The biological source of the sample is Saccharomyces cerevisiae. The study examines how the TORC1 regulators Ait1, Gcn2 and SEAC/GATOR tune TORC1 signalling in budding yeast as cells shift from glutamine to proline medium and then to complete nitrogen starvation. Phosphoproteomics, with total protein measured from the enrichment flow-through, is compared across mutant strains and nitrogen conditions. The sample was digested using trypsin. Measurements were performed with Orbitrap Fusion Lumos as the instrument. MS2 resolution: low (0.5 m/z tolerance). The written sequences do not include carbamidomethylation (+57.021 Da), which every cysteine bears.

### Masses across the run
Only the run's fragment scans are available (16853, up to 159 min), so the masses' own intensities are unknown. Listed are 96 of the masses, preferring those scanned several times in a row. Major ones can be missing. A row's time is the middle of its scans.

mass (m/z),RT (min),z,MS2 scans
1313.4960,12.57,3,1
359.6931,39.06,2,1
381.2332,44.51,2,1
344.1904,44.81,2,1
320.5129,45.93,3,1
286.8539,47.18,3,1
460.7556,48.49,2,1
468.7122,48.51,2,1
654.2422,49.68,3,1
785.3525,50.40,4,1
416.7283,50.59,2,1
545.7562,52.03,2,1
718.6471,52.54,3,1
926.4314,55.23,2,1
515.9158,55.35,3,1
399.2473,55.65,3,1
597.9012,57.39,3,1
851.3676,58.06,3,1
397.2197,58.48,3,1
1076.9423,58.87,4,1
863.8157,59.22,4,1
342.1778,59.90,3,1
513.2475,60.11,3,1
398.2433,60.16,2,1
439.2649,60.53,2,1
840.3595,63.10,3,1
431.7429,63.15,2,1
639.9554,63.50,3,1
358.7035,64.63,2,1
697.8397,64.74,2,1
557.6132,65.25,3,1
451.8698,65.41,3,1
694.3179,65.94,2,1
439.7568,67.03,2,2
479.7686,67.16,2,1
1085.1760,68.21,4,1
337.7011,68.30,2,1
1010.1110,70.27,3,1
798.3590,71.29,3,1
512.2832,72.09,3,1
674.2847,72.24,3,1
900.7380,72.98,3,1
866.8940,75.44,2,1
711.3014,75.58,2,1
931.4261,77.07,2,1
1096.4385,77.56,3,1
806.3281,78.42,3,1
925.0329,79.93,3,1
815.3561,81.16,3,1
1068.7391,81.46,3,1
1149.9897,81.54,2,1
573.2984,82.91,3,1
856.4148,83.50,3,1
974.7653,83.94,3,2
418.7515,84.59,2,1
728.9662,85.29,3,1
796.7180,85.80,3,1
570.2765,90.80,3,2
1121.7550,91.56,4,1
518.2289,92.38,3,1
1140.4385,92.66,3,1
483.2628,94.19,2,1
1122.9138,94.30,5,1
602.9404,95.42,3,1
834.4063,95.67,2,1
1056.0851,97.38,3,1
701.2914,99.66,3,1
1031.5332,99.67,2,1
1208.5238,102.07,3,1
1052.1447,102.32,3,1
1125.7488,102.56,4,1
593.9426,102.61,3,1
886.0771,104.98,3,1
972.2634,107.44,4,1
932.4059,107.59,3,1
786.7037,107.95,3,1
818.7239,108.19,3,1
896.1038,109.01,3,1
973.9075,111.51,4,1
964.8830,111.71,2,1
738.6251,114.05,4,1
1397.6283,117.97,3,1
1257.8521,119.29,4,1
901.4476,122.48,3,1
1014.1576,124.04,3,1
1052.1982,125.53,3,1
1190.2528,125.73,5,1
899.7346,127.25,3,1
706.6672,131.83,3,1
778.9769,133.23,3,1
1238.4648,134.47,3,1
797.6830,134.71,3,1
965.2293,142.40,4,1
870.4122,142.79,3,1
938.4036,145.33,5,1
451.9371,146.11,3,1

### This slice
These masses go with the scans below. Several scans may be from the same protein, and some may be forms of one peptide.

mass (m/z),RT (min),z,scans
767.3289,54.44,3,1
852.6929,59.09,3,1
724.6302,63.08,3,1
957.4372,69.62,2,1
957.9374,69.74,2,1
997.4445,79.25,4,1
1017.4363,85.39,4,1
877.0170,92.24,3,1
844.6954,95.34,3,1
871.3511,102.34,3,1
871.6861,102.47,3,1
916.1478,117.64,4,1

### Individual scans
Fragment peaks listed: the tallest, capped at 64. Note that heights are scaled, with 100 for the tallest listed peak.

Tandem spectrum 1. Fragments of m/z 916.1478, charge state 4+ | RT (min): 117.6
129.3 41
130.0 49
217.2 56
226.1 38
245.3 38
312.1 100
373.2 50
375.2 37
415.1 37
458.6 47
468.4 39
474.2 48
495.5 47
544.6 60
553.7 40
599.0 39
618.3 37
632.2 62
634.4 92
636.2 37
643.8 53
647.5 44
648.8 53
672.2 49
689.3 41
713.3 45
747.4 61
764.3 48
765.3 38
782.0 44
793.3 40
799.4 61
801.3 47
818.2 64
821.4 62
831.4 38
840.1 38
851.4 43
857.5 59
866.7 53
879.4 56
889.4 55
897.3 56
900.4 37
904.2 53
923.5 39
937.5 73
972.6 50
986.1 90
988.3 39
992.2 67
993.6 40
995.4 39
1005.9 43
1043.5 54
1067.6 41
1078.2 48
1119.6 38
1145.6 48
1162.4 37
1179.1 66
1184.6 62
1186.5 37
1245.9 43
Interpreted peaks: 415.1 -> b4 | 632.2 -> y5 | 672.2 -> b7 | 747.4 -> y6 | 818.2 -> y7 | 889.4 -> y8
Peptide matches: {"IGPFADASYKEGEVEPVDMY[+79.9663]T[+79.9663]PDTAADEEARK": "30%", "IGPFADASYKEGEVEPVDMYT[+79.9663]PDT[+79.9663]AADEEARK": "25%", "IGPFADAS[+79.9663]YKEGEVEPVDMY[+79.9663]TPDTAADEEARK": "5%", "IGPFADAS[+79.9663]YKEGEVEPVDMYT[+79.9663]PDTAADEEARK": "5%", "another sequence or form": "35%"}
The site of the modification is ambiguous.
Source protein: Pheromone alpha factor receptor (STE2, D6VTK4), if the peptide is right

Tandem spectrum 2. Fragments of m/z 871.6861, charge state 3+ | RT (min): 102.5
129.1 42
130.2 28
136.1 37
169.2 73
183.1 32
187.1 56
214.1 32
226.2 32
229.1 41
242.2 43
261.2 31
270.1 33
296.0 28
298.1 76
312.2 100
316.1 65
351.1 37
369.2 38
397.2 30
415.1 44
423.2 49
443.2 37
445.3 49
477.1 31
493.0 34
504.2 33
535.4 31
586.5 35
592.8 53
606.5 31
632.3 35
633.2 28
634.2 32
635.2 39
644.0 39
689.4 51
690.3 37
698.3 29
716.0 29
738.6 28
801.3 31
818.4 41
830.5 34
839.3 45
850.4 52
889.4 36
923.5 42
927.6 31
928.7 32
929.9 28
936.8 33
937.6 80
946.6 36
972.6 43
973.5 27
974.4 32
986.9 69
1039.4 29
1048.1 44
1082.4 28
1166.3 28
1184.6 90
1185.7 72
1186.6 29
Interpreted peaks: 129.1 -> y1-H2O | 136.1 -> imm(Y) | 187.1 -> b2 | 298.1 -> b3-H2O | 316.1 -> b3 | 397.2 -> b4-H2O | 415.1 -> b4 | 632.3 -> y5 | 818.4 -> y7 | 889.4 -> y8 | 936.8 -> y15²⁺ | 986.9 -> y16²⁺ | 1184.6 -> b21-H3PO4²⁺ or y11-H3PO4
Peptide matches: {"EGEVEPVDMYT[+79.9663]PDT[+79.9663]AADEEARK selected as M+1": "55%", "EGEVEPVDMY[+79.9663]T[+79.9663]PDTAADEEARK selected as M+1": "25%", "EGEVEPVDMY[+79.9663]TPDT[+79.9663]AADEEARK selected as M+1": "15%"}
The site of the modification is ambiguous.
Source protein: Pheromone alpha factor receptor (STE2, D6VTK4)

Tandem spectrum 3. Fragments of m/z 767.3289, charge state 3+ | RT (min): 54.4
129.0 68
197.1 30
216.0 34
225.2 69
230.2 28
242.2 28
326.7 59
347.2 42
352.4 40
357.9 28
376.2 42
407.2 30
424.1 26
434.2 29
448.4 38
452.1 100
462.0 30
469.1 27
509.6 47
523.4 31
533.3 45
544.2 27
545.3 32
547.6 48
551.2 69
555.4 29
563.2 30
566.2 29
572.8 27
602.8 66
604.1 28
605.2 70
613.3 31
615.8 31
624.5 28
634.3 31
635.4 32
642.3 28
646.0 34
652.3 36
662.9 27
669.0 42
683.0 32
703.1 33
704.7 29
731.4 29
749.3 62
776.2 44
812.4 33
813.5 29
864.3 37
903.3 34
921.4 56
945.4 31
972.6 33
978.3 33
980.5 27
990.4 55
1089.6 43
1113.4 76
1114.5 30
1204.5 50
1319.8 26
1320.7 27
Interpreted peaks: 129.0 -> y1-H2O | 197.1 -> a2 | 225.2 -> b2 | 326.7 -> b7²⁺ | 376.2 -> y3 | 424.1 -> a5 | 434.2 -> b5-H2O | 452.1 -> b5 | 551.2 -> b6 | 605.2 -> y6 | 634.3 -> b7-H2O | 669.0 -> y20³⁺ | 731.4 -> y8-H2O | 749.3 -> y8 | 776.2 -> b15²⁺ | 812.4 -> b8 | 864.3 -> y9 | 921.4 -> y10 | 1113.4 -> b11 | 1114.5 -> b11+i
Peptide matches: {"HSAGVVTCADDVS[+79.9663]GDGSGGDTKK": "95%"}
Source protein: Proline-specific permease (PUT4, P15380)

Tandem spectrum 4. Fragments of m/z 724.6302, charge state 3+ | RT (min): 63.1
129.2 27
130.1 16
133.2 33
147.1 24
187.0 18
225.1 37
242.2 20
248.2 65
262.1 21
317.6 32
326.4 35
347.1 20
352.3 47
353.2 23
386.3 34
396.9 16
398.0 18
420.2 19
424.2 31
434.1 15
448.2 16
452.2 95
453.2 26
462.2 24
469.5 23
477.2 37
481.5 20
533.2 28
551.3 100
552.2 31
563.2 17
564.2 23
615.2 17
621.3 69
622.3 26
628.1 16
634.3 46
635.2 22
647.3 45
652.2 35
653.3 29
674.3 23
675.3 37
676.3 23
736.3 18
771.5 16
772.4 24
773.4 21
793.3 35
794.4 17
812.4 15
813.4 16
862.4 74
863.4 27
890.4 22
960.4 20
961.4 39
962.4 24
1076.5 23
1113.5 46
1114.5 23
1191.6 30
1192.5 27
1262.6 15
Relative to scan 3, the neutral mass is about 128.10 Da lighter. Recurring here: scan 3's b2, b5, b6, b8 and b11. Moved by the same mass: scan 3's y3 to 248.2 (y2 here), y6 to 477.2 (y5 here), y8 to 621.3 (y7 here), y9 to 736.3 (y8 here), y10 to 793.3 (y9 here).
Interpreted peaks: 147.1 -> y1 | 225.1 -> b2 | 248.2 -> y2 | 420.2 -> y4 | 434.1 -> b5-H2O | 452.2 -> b5 | 453.2 -> b5+i | 477.2 -> y5 | 481.5 -> y11-H3PO4²⁺ | 533.2 -> b6-H2O | 551.3 -> b6 | 552.2 -> b6+i | 564.2 -> y6 | 621.3 -> y7 | 622.3 -> y7+i | 634.3 -> b7-H2O | 635.2 -> b7-H2O+i | 652.2 -> b7 | 736.3 -> y8 | 793.3 -> y9 | 812.4 -> b8 | 862.4 -> y10-H3PO4 | 863.4 -> y10-H3PO4+i | 960.4 -> y10 | 1076.5 -> y12-H3PO4 | 1113.5 -> b11 | 1114.5 -> b11+i
Peptide matches: {"HSAGVVTCADDVS[+79.9663]GDGSGGDTK": "99%"}
Source protein: Proline-specific permease (PUT4, P15380)

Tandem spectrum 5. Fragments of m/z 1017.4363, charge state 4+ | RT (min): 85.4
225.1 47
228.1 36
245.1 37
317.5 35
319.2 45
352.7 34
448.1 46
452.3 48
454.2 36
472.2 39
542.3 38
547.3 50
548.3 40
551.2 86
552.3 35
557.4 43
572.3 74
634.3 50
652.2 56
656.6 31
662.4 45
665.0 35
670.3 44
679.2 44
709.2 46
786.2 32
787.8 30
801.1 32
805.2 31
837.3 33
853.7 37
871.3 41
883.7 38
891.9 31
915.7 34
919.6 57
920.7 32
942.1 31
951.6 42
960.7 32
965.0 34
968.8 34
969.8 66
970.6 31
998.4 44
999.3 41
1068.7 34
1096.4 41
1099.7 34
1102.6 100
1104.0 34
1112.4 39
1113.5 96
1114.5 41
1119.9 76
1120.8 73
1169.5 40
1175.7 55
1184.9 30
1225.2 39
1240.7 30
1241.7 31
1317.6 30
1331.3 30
Interpreted peaks: 225.1 -> b2 | 319.2 -> y3 | 452.3 -> b5 | 551.2 -> b6 | 552.3 -> b6+i | 557.4 -> b11²⁺ | 572.3 -> y6-H3PO4 | 670.3 -> y6 | 837.3 -> y7 | 998.4 -> b10 | 1112.4 -> y19²⁺ | 1113.5 -> b11 | 1114.5 -> b11+i | 1169.5 -> y20²⁺
Peptide matches: {"HSAGVVTCADDVSGDGSGGDTKKEEDVVQVTES[+79.9663]PS[+79.9663]SGSR": "40%", "HSAGVVTCADDVSGDGSGGDTKKEEDVVQVTES[+79.9663]PSS[+79.9663]GSR": "30%", "HSAGVVTCADDVSGDGSGGDTKKEEDVVQVTES[+79.9663]PSSGS[+79.9663]R": "5%", "another sequence or form": "25%"}
The site of the modification is ambiguous.
Source protein: Proline-specific permease (PUT4, P15380), if the peptide is right

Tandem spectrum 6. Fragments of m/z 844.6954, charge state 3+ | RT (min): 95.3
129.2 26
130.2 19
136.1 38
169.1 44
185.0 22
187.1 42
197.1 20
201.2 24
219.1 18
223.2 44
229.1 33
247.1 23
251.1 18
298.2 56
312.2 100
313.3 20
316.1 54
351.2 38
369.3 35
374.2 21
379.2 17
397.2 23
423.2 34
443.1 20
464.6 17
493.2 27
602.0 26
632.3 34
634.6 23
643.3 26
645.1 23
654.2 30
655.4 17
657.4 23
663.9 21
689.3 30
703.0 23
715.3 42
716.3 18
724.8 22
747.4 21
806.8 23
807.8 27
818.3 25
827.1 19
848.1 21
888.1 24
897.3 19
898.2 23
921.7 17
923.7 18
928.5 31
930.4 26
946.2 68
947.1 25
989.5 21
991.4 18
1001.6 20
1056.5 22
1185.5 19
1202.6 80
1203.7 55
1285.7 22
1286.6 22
Interpreted peaks: 129.2 -> y1-H2O | 136.1 -> imm(Y) | 169.1 -> b2-H2O | 187.1 -> b2 | 298.2 -> b3-H2O | 316.1 -> b3 | 374.2 -> y3 | 397.2 -> b4-H2O | 602.0 -> y11²⁺ | 632.3 -> y5 | 643.3 -> y12-H3PO4²⁺ | 663.9 -> y17³⁺ | 724.8 -> y13-H3PO4²⁺ | 747.4 -> y6 | 818.3 -> y7 | 848.1 -> y15-H3PO4²⁺ | 888.1 -> y15-H2O²⁺ | 897.3 -> y15²⁺ or y16-H3PO4²⁺ | 946.2 -> y16²⁺ or y17-H3PO4²⁺ | 1202.6 -> y11 | 1203.7 -> y11+i
Peptide matches: {"EGEVEPVDMYT[+79.9663]PDTAADEEARK": "98%"}
Source protein: Pheromone alpha factor receptor (STE2, D6VTK4)

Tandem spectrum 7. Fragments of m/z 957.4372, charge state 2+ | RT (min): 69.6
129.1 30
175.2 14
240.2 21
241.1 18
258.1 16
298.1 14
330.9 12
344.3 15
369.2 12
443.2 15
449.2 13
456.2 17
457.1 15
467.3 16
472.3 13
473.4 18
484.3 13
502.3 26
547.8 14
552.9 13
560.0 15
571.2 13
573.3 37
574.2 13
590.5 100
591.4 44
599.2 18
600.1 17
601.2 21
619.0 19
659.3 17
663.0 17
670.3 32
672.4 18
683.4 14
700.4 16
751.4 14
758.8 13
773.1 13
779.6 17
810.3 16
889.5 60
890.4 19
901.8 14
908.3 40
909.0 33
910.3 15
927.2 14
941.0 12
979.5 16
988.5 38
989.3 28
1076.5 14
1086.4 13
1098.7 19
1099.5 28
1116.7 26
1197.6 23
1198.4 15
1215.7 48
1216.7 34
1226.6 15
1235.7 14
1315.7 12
Interpreted peaks: 175.2 -> y1 | 240.2 -> b2-H2O | 258.1 -> b2 | 369.2 -> b3-H2O | 484.3 -> b4-H2O | 502.3 -> b4 | 573.3 -> a5 or y6-NH3 | 590.5 -> y6 | 591.4 -> y6+i | 601.2 -> b5 | 659.3 -> y7-H3PO4 | 672.4 -> a6 | 683.4 -> b6-NH3 | 700.4 -> b6 | 810.3 -> b7-H2O | 889.5 -> y9-H3PO4 | 890.4 -> y9-H3PO4+i | 908.3 -> prec-H3PO4²⁺ | 988.5 -> y10-H3PO4 | 989.3 -> y10-H3PO4+i | 1086.4 -> y10 | 1116.7 -> y11-H3PO4 | 1197.6 -> y11-NH3 | 1198.4 -> y11-NH3+i | 1215.7 -> y12-H3PO4 | 1216.7 -> y12-H3PO4+i | 1226.6 -> b11-H3PO4
Peptide matches: {"KEEDVVQVTES[+79.9663]PSSGSR": "90%"}
Source protein: Proline-specific permease (PUT4, P15380)

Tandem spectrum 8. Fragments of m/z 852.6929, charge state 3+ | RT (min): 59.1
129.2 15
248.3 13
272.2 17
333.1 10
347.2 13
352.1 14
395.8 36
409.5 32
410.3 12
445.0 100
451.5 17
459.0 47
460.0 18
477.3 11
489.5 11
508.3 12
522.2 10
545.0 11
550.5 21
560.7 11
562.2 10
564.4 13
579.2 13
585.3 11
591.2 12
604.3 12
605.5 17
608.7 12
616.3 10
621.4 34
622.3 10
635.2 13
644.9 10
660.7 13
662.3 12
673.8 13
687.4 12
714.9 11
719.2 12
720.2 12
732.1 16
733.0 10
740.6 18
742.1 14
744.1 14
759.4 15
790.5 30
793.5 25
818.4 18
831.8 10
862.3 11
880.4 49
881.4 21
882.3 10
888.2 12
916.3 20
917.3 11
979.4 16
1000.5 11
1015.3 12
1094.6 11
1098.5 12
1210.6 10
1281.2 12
Relative to scan 4, this peptide measures about 384.19 Da heavier. Recurring here: scan 4's y2, y5, y6, y7 and y9.
Interpreted peaks: 129.2 -> y1-H2O | 248.3 -> y2 | 409.5 -> b7²⁺ | 459.0 -> b8²⁺ | 477.3 -> y5 | 508.3 -> b9²⁺ | 522.2 -> b4 | 564.4 -> y6 | 591.2 -> b5-H3PO4 | 604.3 -> y7-NH3 | 605.5 -> y13²⁺ | 621.4 -> y7 | 622.3 -> y7+i | 662.3 -> b6-H3PO4 | 732.1 -> b13²⁺ or b22³⁺ | 740.6 -> b14-H3PO4²⁺ | 793.5 -> y9 | 818.4 -> b8-H3PO4 | 880.4 -> y10 | 881.4 -> y10+i | 916.3 -> b8 | 917.3 -> b8+i | 979.4 -> y11 | 1015.3 -> b9 | 1094.6 -> y12 | 1098.5 -> b10-H2O
Peptide matches: {"NNRHS[+79.9663]AGVVTCADDVSGDGSGGDTK": "99%"}
Source protein: Proline-specific permease (PUT4, P15380)

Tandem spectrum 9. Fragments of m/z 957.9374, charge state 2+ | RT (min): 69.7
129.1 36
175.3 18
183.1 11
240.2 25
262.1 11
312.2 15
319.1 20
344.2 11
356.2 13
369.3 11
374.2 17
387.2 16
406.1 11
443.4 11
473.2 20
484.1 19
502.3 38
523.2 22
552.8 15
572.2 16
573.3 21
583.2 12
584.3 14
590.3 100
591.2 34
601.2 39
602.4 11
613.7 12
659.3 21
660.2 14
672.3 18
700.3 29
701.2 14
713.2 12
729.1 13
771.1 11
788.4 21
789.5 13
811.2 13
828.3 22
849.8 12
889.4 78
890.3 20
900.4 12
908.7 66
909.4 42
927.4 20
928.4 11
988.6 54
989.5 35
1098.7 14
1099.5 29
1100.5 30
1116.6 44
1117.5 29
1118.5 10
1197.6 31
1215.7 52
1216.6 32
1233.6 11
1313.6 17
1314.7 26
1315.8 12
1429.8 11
Interpreted peaks: 175.3 -> y1 | 240.2 -> b2-H2O | 262.1 -> y2 | 319.1 -> y3 | 369.3 -> b3-H2O | 387.2 -> b3 | 406.1 -> y4 | 484.1 -> b4-H2O | 502.3 -> b4 | 572.2 -> y6-H2O | 573.3 -> a5 or y6-NH3 | 583.2 -> b5-H2O | 584.3 -> b5-NH3 | 590.3 -> y6 | 591.2 -> y6+i | 601.2 -> b5 | 659.3 -> y7-H3PO4 | 672.3 -> a6 | 700.3 -> b6 | 701.2 -> b6+i | 788.4 -> y8-H3PO4 | 789.5 -> y8-H3PO4+i | 811.2 -> b7-NH3 | 828.3 -> b7 | 889.4 -> y9-H3PO4 | 890.3 -> y9-H3PO4+i | 908.7 -> prec-H3PO4²⁺ | 927.4 -> b8 | 928.4 -> b8+i | 988.6 -> y10-H3PO4 | 989.5 -> y10-H3PO4+i | 1116.6 -> y11-H3PO4 | 1117.5 -> y11-H3PO4+i | 1215.7 -> y12-H3PO4 | 1216.6 -> y12-H3PO4+i | 1313.6 -> y12 | 1314.7 -> y13-H3PO4 | 1315.8 -> y13-H3PO4+i | 1429.8 -> y14-H3PO4
Peptide matches: {"KEEDVVQVTES[+79.9663]PSSGSR selected as M+1": "95%"}
Source protein: Proline-specific permease (PUT4, P15380)

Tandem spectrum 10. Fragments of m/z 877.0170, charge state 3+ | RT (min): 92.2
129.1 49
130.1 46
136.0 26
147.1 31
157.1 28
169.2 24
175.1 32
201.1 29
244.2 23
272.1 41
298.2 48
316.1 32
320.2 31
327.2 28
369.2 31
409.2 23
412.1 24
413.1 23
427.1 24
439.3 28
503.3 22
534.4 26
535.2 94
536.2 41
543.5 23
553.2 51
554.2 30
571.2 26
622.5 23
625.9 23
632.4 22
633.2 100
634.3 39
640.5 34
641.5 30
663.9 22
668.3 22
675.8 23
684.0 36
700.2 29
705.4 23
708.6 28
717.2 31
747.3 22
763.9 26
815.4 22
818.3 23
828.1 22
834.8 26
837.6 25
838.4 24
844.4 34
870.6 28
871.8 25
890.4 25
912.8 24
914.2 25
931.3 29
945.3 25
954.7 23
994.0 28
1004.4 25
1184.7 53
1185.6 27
Interpreted peaks: 129.1 -> y1-H2O | 136.0 -> imm(Y) | 147.1 -> y1 | 298.2 -> b3-H2O | 316.1 -> b3 | 503.3 -> y4 | 632.4 -> y5 | 747.3 -> y6 | 818.3 -> y7 | 844.4 -> prec-H3PO4³⁺ | 870.6 -> b14²⁺ | 945.3 -> y15²⁺ or y16-H3PO4²⁺
Peptide matches: {"EGEVEPVDM[+15.9949]YT[+79.9663]PDT[+79.9663]AADEEARK selected as M+1": "45%", "EGEVEPVDM[+15.9949]Y[+79.9663]T[+79.9663]PDTAADEEARK selected as M+1": "35%", "EGEVEPVDM[+15.9949]Y[+79.9663]TPDT[+79.9663]AADEEARK selected as M+1": "20%"}
The site of the modification is ambiguous.
Source protein: Pheromone alpha factor receptor (STE2, D6VTK4)

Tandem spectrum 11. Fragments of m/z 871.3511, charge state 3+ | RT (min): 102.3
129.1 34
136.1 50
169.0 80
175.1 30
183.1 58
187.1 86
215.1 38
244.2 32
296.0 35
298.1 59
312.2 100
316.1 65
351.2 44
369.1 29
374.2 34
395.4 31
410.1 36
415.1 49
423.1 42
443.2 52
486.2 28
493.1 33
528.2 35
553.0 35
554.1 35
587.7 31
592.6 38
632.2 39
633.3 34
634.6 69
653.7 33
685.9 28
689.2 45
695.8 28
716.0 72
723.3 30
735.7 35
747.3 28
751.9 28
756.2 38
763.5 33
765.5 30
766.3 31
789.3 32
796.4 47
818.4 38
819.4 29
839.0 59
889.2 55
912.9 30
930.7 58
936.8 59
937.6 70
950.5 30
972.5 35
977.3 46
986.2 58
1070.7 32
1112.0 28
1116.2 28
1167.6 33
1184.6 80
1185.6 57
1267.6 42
Relative to scan 6, the neutral mass is about 79.97 Da heavier. Recurring here: scan 6's b2, b3, y3, y5, y6 and y7.
Interpreted peaks: 129.1 -> y1-H2O | 136.1 -> imm(Y) | 187.1 -> b2 | 316.1 -> b3 | 374.2 -> y3 | 415.1 -> b4 | 486.2 -> y4-NH3 | 632.2 -> y5 | 747.3 -> y6 | 818.4 -> y7 | 839.0 -> prec-H3PO4³⁺ | 889.2 -> y8 | 936.8 -> y15²⁺ | 972.5 -> y9-H3PO4 | 1184.6 -> b21-H3PO4²⁺
Peptide matches: {"EGEVEPVDMYT[+79.9663]PDT[+79.9663]AADEEARK": "80%", "EGEVEPVDMY[+79.9663]TPDT[+79.9663]AADEEARK": "15%"}
The site of the modification is ambiguous.
Source protein: Pheromone alpha factor receptor (STE2, D6VTK4)

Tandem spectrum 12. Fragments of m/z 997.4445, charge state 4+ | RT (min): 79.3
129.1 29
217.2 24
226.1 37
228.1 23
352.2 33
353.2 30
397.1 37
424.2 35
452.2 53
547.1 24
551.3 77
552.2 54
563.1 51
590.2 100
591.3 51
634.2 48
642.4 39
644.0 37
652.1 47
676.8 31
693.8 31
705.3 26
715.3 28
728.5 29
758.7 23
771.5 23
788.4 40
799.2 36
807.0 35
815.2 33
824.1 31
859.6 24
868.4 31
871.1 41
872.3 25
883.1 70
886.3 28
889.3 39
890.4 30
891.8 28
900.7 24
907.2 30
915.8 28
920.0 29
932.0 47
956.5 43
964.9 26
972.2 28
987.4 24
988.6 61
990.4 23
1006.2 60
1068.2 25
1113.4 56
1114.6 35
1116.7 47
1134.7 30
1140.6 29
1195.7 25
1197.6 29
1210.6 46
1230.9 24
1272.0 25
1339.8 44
Against scan 3, the neutral mass is about 1686.78 Da heavier. Recurring here: scan 3's b5, b6 and b11.
Interpreted peaks: 452.2 -> b5 | 551.3 -> b6 | 590.2 -> y6 | 591.3 -> y6+i | 715.3 -> y14-H3PO4²⁺ or y19³⁺ | 788.4 -> y8-H3PO4 | 886.3 -> y8 | 889.3 -> y9-H3PO4 | 987.4 -> y9 | 1113.4 -> b11 | 1114.6 -> b11+i
Peptide matches: {"HSAGVVTCADDVSGDGSGGDTKKEEDVVQVTES[+79.9663]PSSGSR": "85%", "another sequence or form": "15%"}
Source protein: Proline-specific permease (PUT4, P15380)

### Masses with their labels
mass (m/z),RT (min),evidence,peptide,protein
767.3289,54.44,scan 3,HSAGVVTCADDVS[+79.9663]GDGSGGDTKK,PUT4
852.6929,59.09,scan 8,NNRHS[+79.9663]AGVVTCADDVSGDGSGGDTK,PUT4
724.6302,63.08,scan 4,HSAGVVTCADDVS[+79.9663]GDGSGGDTK,PUT4
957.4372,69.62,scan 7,KEEDVVQVTES[+79.9663]PSSGSR,PUT4
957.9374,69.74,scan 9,KEEDVVQVTES[+79.9663]PSSGSR selected as M+1,PUT4
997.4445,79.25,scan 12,HSAGVVTCADDVSGDGSGGDTKKEEDVVQVTES[+79.9663]PSSGSR,PUT4
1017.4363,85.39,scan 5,HSAGVVTCADDVSGDGSGGDTKKEEDVVQVTES[+79.9663]PS[+79.9663]SGSR (only a guess),"PUT4, if the peptide is right"
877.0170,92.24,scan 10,EGEVEPVDM[+15.9949]YT[+79.9663]PDT[+79.9663]AADEEARK selected as M+1 (site uncertain),STE2
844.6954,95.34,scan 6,EGEVEPVDMYT[+79.9663]PDTAADEEARK,STE2
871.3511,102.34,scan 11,EGEVEPVDMYT[+79.9663]PDT[+79.9663]AADEEARK (site uncertain),STE2
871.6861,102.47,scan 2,EGEVEPVDMYT[+79.9663]PDT[+79.9663]AADEEARK selected as M+1 (site uncertain),STE2
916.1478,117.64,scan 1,IGPFADASYKEGEVEPVDMY[+79.9663]T[+79.9663]PDTAADEEARK (only a guess),"STE2, if the peptide is right"

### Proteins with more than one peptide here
- Scans 3, 4, 7, 8, 9 and 12: 5 peptides of Proline-specific permease (PUT4, P15380). These scans cover residues 10-51 of its 627 residues. Scan 5 may belong here too.